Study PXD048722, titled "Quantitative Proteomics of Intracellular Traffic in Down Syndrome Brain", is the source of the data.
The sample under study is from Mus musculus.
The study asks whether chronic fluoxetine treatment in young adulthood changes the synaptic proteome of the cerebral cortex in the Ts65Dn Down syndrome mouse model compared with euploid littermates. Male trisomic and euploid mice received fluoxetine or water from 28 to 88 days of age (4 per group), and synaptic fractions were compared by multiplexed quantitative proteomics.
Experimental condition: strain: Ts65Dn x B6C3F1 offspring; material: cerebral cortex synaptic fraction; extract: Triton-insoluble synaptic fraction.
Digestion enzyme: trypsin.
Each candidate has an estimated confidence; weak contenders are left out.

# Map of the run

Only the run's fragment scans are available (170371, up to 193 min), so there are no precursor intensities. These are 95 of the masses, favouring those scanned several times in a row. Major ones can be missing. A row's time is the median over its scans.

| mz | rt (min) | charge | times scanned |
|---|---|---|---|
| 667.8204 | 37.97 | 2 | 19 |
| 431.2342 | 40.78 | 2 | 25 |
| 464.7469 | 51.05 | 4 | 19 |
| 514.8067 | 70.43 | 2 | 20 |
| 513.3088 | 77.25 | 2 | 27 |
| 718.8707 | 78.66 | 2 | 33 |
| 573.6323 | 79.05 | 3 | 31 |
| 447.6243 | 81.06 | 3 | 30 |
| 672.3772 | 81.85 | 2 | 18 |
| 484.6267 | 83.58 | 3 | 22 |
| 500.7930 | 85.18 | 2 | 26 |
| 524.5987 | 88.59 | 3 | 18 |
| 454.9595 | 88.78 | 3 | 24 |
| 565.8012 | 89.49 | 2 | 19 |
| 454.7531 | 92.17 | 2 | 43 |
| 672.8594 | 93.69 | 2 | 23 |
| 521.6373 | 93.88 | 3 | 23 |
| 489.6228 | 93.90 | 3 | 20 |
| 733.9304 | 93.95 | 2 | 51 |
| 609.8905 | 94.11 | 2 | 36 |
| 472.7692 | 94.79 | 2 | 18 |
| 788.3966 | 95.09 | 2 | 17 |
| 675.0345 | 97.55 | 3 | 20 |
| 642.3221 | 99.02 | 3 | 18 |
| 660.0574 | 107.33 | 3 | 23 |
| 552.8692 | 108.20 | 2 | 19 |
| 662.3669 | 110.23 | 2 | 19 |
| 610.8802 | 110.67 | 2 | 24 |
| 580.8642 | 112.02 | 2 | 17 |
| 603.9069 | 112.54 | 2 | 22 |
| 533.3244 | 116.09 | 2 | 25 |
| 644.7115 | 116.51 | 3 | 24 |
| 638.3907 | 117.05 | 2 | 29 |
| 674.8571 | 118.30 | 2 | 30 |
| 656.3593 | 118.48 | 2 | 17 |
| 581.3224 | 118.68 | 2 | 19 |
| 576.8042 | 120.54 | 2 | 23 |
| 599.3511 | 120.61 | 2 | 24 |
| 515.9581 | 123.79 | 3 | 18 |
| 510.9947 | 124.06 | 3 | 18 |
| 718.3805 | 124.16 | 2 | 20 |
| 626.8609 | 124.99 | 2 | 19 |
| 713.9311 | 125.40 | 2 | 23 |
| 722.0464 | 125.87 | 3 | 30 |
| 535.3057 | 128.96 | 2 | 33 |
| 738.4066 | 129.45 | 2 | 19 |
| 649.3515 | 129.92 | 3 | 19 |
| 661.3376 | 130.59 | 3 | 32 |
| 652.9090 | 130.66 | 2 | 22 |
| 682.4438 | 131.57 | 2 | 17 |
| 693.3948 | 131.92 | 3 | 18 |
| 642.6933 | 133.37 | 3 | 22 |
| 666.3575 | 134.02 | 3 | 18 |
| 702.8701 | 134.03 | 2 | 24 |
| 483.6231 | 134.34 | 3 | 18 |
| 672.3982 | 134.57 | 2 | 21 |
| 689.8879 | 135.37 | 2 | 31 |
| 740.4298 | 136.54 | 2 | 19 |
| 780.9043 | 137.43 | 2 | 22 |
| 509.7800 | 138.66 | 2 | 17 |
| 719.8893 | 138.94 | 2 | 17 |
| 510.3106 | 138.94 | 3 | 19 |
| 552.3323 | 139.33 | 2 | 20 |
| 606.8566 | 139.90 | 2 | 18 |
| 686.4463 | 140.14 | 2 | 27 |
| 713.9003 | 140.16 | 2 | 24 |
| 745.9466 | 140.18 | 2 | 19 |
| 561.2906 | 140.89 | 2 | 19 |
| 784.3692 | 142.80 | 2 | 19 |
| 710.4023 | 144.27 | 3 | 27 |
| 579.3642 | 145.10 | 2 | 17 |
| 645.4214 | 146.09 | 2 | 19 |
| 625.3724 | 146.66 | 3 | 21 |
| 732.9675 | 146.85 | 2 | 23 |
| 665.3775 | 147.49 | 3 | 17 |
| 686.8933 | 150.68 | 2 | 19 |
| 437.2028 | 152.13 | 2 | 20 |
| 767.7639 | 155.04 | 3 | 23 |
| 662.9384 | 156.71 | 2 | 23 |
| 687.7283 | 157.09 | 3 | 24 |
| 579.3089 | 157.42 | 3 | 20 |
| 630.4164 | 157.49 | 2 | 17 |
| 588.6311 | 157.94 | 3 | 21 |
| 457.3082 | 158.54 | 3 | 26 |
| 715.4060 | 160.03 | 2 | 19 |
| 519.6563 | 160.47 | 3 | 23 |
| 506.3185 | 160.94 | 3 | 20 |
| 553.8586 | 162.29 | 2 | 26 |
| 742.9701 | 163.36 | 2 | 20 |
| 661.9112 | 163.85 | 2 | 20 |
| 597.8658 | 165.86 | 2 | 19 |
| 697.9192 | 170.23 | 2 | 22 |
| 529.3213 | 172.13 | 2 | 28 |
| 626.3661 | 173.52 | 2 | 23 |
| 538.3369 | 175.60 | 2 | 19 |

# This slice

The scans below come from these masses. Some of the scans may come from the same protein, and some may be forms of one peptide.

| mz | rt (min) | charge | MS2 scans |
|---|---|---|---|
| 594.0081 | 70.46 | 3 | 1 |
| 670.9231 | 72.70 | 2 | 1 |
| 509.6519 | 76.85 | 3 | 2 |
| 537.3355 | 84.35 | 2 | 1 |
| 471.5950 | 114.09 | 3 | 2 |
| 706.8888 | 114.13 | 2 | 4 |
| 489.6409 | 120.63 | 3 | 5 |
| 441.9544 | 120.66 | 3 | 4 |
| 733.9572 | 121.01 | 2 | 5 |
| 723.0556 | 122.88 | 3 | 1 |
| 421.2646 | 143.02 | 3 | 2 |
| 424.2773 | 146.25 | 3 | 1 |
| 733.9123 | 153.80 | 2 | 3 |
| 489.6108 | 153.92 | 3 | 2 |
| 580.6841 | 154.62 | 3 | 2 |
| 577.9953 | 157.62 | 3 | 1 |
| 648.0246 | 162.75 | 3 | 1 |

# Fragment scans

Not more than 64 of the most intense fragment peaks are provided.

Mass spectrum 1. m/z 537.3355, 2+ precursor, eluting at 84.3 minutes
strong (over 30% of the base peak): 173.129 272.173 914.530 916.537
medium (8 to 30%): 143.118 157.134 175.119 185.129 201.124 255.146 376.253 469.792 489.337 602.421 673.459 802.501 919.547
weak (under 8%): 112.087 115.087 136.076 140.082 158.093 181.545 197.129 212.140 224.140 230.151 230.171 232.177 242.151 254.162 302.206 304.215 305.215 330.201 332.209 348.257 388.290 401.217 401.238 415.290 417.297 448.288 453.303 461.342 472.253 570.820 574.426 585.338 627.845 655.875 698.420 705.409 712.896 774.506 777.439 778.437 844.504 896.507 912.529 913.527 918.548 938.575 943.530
Assigned peaks: R-NH3 immonium 112.087 | internal IA-CO 157.134 | y1-NH3 158.093 | y1 175.119 | internal IA 185.129 | y2-H2O 254.162 | y2-NH3 255.146 | y2 272.173 | intact tag 305.215 | a1 348.257 | b1 376.253 | y3 401.217 | a2 461.342 | y4 472.253 | b2 489.337 | a3 574.426 | y5 585.338 | b3 602.421 | b4 673.459 | y6 698.420 | a5 774.506 | b5 802.501
Hits:
- [+304.2071]-ALIAEPR (99%)

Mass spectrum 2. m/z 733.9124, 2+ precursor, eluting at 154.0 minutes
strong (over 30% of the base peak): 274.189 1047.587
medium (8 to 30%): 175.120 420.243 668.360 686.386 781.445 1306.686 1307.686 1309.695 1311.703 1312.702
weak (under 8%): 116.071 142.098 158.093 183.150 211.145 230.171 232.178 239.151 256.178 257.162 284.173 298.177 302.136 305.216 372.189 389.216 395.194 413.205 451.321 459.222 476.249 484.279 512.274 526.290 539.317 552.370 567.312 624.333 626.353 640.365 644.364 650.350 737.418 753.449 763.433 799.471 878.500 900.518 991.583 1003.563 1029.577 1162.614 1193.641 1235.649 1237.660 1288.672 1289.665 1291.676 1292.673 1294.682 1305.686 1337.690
Assigned peaks: y1-NH3 158.093 | y1 175.120 | internal LP-CO 183.150 | internal LP 211.145 | y2-H2O 256.178 | y2-NH3 257.162 | y2 274.189 | internal PIS 298.177 | internal SDV 302.136 | intact tag 305.216 | y3-NH3 372.189 | y3 389.216 | internal PISD 413.205 | b1 420.243 | y4-NH3 459.222 | y4 476.249 | internal PISDV 512.274 | a2 539.317 | b2 567.312 | a3 640.365 | b3-H2O 650.350 | b3 668.360 | y6 686.386 | a4 753.449 | b4-H2O 763.433 | b4 781.445 | y7 799.471 | b5 878.500 | y8 900.518 | b6 991.583 | y9-H2O 1029.577 | y9 1047.587 | b8 1193.641
Hits:
- [+304.2071]-DFTLPISDVR (99%)

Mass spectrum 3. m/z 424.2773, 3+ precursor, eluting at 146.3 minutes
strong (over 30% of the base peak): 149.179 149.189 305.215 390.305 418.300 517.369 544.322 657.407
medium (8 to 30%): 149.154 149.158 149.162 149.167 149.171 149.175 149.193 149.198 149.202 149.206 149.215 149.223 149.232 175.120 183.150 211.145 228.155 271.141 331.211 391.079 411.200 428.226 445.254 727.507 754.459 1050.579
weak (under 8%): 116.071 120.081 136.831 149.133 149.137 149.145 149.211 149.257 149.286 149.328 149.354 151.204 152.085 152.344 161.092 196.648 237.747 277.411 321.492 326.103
Assigned peaks: y1 175.120 | internal PL-CO 183.150 | internal PL 211.145 | internal VNG 271.141 | intact tag 305.215 | y3 331.211 | a1 390.305 | b1 418.300 | y4-NH3 428.226 | y4 445.254 | b2 517.369 | y5 544.322 | y6 657.407 | b4 727.507 | y7 754.459
Hits:
- [+304.2071]-LVPLVNGVR (99%)

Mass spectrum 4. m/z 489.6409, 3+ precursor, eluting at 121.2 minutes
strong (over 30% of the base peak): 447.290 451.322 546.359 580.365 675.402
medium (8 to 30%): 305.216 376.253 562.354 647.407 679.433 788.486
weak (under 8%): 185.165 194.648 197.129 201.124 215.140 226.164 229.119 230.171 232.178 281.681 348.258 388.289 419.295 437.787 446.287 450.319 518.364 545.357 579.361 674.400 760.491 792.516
Assigned peaks: internal VE-CO 201.124 | y1²⁺ 226.164 | internal VE 229.119 | y2-H2O²⁺ 281.681 | intact tag 305.216 | a1 348.258 | b1 376.253 | a2 419.295 | b2 447.290 | y1 451.322 | a3 518.364 | b3 546.359 | y2-H2O 562.354 | y2 580.365 | a4 647.407 | b4 675.402 | y3 679.433 | a5 760.491 | b5 788.486 | y4 792.516
Hits:
- [+304.2071]-AAVELVEK[+304.2071] (99%)

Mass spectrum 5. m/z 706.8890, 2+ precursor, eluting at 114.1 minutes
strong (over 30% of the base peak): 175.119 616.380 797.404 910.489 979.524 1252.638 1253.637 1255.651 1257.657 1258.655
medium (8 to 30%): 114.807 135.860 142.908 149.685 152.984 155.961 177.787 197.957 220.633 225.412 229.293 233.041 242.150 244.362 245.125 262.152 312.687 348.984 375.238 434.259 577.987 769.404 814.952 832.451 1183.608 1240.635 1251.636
Assigned peaks: y1 175.119 | y2-NH3 245.125 | y2 262.152 | y3 375.238 | b1 434.259 | y5 616.380 | a4 769.404 | b4 797.404 | y7 832.451 | b5 910.489 | y8 979.524
Hits:
- [+304.2071]-EFSEIQLSR (99%)

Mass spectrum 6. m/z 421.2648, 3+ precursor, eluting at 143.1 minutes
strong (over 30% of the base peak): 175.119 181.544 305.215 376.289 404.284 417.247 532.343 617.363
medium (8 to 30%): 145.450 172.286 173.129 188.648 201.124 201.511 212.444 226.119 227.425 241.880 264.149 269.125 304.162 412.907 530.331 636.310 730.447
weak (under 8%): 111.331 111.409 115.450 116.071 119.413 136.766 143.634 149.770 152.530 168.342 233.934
Assigned peaks: internal LS-CO 173.129 | y1 175.119 | internal LS 201.124 | y2 304.162 | intact tag 305.215 | a1 376.289 | b1 404.284 | y3 417.247 | y4 530.331 | b2 532.343 | y5 617.363 | y6 730.447
Hits:
- [+304.2071]-VQLSLLER (99%)

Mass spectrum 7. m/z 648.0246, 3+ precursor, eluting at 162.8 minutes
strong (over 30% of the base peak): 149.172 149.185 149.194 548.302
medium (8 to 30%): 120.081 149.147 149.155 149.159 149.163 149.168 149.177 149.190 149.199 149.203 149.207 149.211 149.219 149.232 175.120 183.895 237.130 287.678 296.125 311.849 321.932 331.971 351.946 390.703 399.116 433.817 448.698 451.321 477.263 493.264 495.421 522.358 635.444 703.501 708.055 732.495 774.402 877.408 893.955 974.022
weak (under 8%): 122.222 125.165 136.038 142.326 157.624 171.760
Assigned peaks: F immonium 120.081 | y1 451.321 | b2 477.263 | y2 522.358 | b3 548.302 | y3 635.444 | y4 732.495 | b5 774.402 | b6 877.408
Hits:
- [+304.2071]-GDAPECFVSPLAK[+304.2071] (99%)

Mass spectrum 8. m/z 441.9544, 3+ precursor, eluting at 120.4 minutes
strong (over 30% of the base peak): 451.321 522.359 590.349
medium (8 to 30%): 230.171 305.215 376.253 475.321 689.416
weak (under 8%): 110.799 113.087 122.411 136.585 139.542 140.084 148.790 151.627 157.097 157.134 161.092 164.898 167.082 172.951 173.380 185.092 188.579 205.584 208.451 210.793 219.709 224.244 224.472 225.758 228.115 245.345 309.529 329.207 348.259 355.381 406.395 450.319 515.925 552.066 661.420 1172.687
Assigned peaks: intact tag 305.215 | a1 348.259 | b1 376.253 | y1 451.321 | b2 475.321 | y2 522.359 | b3 590.349 | a4 661.420 | b4 689.416
Hits:
- [+304.2071]-AVDVLAK[+304.2071] (98%)

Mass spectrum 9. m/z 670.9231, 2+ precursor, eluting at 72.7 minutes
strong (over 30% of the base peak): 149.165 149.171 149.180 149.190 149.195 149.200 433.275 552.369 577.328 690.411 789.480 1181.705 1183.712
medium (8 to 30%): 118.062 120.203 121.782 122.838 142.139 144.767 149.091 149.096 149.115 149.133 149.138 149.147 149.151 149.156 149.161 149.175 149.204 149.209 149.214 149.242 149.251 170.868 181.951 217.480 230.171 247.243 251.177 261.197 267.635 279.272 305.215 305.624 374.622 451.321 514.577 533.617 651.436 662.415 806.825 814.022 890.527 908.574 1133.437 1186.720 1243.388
Assigned peaks: intact tag 305.215 | b1 433.275 | y1 451.321 | y2 552.369 | b3 577.328 | y3 651.436 | p-NH3²⁺ 662.415 | b4 690.411 | b5 789.480 | b6 890.527 | y6 908.574
Hits:
- [+304.2071]-QSGIVTK[+304.2071] (90%)

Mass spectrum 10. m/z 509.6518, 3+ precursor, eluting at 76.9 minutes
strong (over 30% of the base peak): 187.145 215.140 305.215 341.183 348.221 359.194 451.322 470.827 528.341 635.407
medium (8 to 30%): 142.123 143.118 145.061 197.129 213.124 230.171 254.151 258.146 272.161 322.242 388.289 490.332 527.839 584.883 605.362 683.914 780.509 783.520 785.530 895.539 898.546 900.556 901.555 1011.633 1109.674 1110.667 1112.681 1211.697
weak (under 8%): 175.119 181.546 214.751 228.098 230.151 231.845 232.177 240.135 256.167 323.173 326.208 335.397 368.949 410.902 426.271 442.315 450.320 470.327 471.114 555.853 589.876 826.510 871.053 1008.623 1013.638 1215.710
Assigned peaks: b2 145.061 | a3 230.151 | b3-H2O 240.135 | internal GIT-H2O 254.151 | b3 258.146 | internal GIT 272.161 | intact tag 305.215 | b4-H2O 341.183 | b4 359.194 | y2²⁺ 442.315 | y1 451.322 | y3²⁺ 470.827 | y4²⁺ 528.341 | y5²⁺ 584.883 | internal DGK[+304.2071] 605.362 | y6²⁺ 635.407
Hits:
- SGITLDGK[+304.2071]K[+304.2071] (99%)

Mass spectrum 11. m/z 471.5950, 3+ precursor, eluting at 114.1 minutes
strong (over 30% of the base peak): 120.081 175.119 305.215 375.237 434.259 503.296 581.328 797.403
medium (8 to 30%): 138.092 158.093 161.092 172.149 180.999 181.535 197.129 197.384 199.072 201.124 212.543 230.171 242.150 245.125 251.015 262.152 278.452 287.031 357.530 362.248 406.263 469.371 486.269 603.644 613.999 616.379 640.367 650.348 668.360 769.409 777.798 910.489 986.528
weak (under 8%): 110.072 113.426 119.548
The same neutral mass as scan 5, in a different charge state and at about the same time. The peaks in common include that scan's b1, b4, b5, y1, y2, y3 and y5.
Assigned peaks: F immonium 120.081 | y1-NH3 158.093 | y1 175.119 | internal LS 201.124 | internal IQ 242.150 | y2-NH3 245.125 | y2 262.152 | intact tag 305.215 | y3 375.237 | a1 406.263 | b1 434.259 | y4-NH3 486.269 | y4 503.296 | b2 581.328 | y5 616.379 | a3 640.367 | b3-H2O 650.348 | b3 668.360 | a4 769.409 | b4 797.403 | b5 910.489
Hits:
- [+304.2071]-EFSEIQLSR (99%)

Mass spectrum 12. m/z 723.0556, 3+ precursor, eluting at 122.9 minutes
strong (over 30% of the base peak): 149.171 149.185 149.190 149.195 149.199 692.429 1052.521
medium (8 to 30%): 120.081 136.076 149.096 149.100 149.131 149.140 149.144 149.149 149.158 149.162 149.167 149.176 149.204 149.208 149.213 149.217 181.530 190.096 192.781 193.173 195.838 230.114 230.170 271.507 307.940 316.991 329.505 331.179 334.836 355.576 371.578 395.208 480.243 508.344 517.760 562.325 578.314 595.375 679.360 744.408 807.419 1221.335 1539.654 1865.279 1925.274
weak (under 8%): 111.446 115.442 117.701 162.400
Assigned peaks: F immonium 120.081 | Y immonium 136.076 | y2 508.344 | b3 578.314 | y3 595.375 | b4 679.360 | y4 692.429 | b5 807.419 | b8 1052.521
Hits:
- [+304.2071]-DTGTQTSGLFYPSGK[+304.2071] (99%)

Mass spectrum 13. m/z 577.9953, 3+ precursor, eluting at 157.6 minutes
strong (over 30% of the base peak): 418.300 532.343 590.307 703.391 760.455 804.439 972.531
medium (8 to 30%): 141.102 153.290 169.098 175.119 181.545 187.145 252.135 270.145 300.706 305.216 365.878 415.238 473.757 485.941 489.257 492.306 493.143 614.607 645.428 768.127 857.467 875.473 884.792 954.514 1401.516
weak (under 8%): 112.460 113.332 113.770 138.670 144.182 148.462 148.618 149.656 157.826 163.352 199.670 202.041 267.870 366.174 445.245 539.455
Assigned peaks: internal PA-CO 141.102 | internal PA 169.098 | y1 175.119 | internal PAT-H2O 252.135 | internal PAT 270.145 | intact tag 305.216 | b1 418.300 | y3 489.257 | b2 532.343 | y4 590.307 | b3 645.428 | y5 703.391 | b4 760.455 | y6 804.439 | y7-H2O 857.467 | y7 875.473 | y8-H2O 954.514 | y8 972.531
Hits:
- [+304.2071]-LNIDPATITWQR (99%)

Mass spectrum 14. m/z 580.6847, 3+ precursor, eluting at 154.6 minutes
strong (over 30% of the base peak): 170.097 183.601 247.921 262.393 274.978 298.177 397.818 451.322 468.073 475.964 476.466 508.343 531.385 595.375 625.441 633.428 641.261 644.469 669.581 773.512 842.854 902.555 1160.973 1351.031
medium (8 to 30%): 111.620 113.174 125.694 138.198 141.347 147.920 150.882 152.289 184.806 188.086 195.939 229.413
Assigned peaks: y1 451.322 | y2 508.343 | b2 531.385 | y3 595.375 | b3 644.469 | b4 773.512 | b5 902.555
Hits:
- [+304.2071]-LLLEEVGSSGK[+304.2071] (99%)

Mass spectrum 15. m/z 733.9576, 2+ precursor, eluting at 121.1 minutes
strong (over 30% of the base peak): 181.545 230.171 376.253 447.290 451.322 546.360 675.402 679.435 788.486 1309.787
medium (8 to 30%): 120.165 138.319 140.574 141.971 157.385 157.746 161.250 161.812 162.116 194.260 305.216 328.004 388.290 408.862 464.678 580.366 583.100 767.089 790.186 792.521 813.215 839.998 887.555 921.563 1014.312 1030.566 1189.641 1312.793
Same neutral mass as scan 4, at another charge and at about the same time. Recurring here: scan 4's b2, b3, b4, b5, y1, y2, y3 and y4.
Assigned peaks: intact tag 305.216 | b1 376.253 | b2 447.290 | y1 451.322 | b3 546.360 | y2 580.366 | b4 675.402 | y3 679.435 | b5 788.486 | y4 792.521 | b6 887.555 | y5 921.563
Hits:
- [+304.2071]-AAVELVEK[+304.2071] (99%)

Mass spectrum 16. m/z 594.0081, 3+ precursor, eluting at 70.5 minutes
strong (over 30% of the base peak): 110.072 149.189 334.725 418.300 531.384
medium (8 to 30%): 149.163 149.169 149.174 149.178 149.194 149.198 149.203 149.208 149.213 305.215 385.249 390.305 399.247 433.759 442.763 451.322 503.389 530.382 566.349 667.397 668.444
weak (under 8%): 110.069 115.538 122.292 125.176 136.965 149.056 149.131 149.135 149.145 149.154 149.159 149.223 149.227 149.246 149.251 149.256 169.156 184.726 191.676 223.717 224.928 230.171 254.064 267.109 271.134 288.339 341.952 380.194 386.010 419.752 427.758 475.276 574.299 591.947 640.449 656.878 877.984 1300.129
Assigned peaks: H immonium 110.072 | internal HE 267.109 | intact tag 305.215 | b3²⁺ 334.725 | internal LHE 380.194 | a1 390.305 | b4²⁺ 399.247 | b1 418.300 | b5-H2O²⁺ 433.759 | b5²⁺ 442.763 | y1 451.322 | a2 503.389 | b2 531.384 | y2 566.349 | a3 640.449 | y3 667.397 | b3 668.444
Hits:
- [+304.2071]-ILHESTQTDK[+304.2071] (99%)

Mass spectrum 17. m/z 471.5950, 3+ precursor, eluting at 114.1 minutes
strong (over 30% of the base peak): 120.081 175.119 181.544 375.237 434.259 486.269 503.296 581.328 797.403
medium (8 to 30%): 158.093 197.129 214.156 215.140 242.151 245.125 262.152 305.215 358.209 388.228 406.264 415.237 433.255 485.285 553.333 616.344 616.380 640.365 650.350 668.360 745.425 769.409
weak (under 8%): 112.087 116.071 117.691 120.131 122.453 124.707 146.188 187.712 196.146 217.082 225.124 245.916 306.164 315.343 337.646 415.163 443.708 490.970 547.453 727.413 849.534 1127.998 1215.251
The same precursor as scan 11 and at about the same time. Shared peaks include that scan's b2, b3, b4, y1, y2, y3, y4 and y5.
Assigned peaks: R-NH3 immonium 112.087 | F immonium 120.081 | y1-NH3 158.093 | y1 175.119 | internal IQ-CO 214.156 | internal SE 217.082 | internal IQ 242.151 | y2-NH3 245.125 | y2 262.152 | intact tag 305.215 | y3-NH3 358.209 | y3 375.237 | a1 406.264 | b1 434.259 | y4-H2O 485.285 | y4-NH3 486.269 | y4 503.296 | a2 553.333 | b2 581.328 | y5 616.380 | a3 640.365 | b3-H2O 650.350 | b3 668.360 | y6-H2O 727.413 | y6 745.425 | a4 769.409 | b4 797.403
Hits:
- [+304.2071]-EFSEIQLSR (99%)

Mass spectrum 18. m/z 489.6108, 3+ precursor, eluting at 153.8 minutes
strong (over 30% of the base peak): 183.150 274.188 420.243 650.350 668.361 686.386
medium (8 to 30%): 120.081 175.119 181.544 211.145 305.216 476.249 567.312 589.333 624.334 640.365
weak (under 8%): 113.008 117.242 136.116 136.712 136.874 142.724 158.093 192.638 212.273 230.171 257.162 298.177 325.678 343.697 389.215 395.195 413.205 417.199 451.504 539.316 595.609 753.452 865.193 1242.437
The same neutral mass as scan 2, at another charge and at about the same time. The peaks in common include scan 2's b1, b2, b3, y1, y2, y3, y4 and y6.
Assigned peaks: F immonium 120.081 | y1-NH3 158.093 | y1 175.119 | internal LP-CO 183.150 | internal LP 211.145 | y2-NH3 257.162 | y2 274.188 | internal PIS 298.177 | intact tag 305.216 | y6²⁺ 343.697 | y3 389.215 | internal PISD 413.205 | b1 420.243 | y4 476.249 | a2 539.316 | b2 567.312 | y5 589.333 | a3 640.365 | b3-H2O 650.350 | b3 668.361 | y6 686.386
Hits:
- [+304.2071]-DFTLPISDVR (99%)

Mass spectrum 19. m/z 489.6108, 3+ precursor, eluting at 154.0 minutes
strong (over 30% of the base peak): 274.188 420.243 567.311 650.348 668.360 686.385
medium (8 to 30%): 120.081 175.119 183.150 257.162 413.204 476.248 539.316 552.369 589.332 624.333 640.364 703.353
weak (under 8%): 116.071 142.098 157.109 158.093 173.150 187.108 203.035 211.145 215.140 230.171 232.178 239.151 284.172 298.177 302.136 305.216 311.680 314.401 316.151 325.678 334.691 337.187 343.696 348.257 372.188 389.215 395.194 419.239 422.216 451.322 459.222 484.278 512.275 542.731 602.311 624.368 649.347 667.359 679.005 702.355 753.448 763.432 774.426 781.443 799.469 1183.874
The same precursor as scan 18 and at about the same time. Shared peaks include scan 18's b3, y1, y2, y3, y4, y5, y6 and y6²⁺.
Assigned peaks: F immonium 120.081 | y1-H2O 157.109 | y1-NH3 158.093 | y1 175.119 | internal LP-CO 183.150 | internal LP 211.145 | internal TL 215.140 | y2-NH3 257.162 | y2 274.188 | internal PIS 298.177 | internal SDV 302.136 | intact tag 305.216 | internal ISD 316.151 | y6-H2O²⁺ 334.691 | y6²⁺ 343.696 | y3-NH3 372.188 | y3 389.215 | internal PISD 413.204 | b1 420.243 | y4-NH3 459.222 | y4 476.248 | internal PISDV 512.275 | a2 539.316 | b2 567.311 | y5 589.332 | a3 640.364 | b3-H2O 650.348 | b3 668.360 | y6 686.385 | a4 753.448 | b4-H2O 763.432 | b4 781.443 | y7 799.469
Hits:
- [+304.2071]-DFTLPISDVR (99%)

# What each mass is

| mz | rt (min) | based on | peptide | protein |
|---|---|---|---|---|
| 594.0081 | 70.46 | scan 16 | [+304.2071]-ILHESTQTDK[+304.2071] | Mthfd1l |
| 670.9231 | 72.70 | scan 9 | [+304.2071]-QSGIVTK[+304.2071] | Dzank1 |
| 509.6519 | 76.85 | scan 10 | SGITLDGK[+304.2071]K[+304.2071] | Mthfd1l |
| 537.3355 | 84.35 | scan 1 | [+304.2071]-ALIAEPR | Dzank1 |
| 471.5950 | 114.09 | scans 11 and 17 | [+304.2071]-EFSEIQLSR | Mthfd1l |
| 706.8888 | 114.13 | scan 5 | [+304.2071]-EFSEIQLSR | Mthfd1l |
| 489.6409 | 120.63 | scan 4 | [+304.2071]-AAVELVEK[+304.2071] | Mthfd1l |
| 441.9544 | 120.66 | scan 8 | [+304.2071]-AVDVLAK[+304.2071] | Mthfd1l |
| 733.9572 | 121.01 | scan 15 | [+304.2071]-AAVELVEK[+304.2071] | Mthfd1l |
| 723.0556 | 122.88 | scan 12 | [+304.2071]-DTGTQTSGLFYPSGK[+304.2071] | Dzank1 |
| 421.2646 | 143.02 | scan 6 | [+304.2071]-VQLSLLER | Mthfd1l |
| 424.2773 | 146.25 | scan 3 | [+304.2071]-LVPLVNGVR | Mthfd1l |
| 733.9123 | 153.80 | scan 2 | [+304.2071]-DFTLPISDVR | Mthfd1l |
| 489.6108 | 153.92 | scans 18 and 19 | [+304.2071]-DFTLPISDVR | Mthfd1l |
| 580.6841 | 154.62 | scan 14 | [+304.2071]-LLLEEVGSSGK[+304.2071] | Dzank1 |
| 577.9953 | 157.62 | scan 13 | [+304.2071]-LNIDPATITWQR | Mthfd1l |
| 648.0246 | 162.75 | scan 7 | [+304.2071]-GDAPECFVSPLAK[+304.2071] | Mthfd1l |

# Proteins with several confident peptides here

- Scans 1, 9, 12 and 14: 4 peptides of Double zinc ribbon and ankyrin repeat-containing protein 1 (Dzank1, Q8C008). These scans cover residues 92-98, 456-470, 529-535 and 634-644 of its 778 residues.
- Scans 2, 3, 4, 5, 6, 7, 8, 10, 11, 13, 15, 16, 17, 18 and 19: 10 peptides of Monofunctional C1-tetrahydrofolate synthase, mitochondrial (Mthfd1l, Q3V3R1). These scans cover residues 192-221, 372-378, 397-404, 506-515, 521-538, 563-574 and 925-934 of its 977 residues.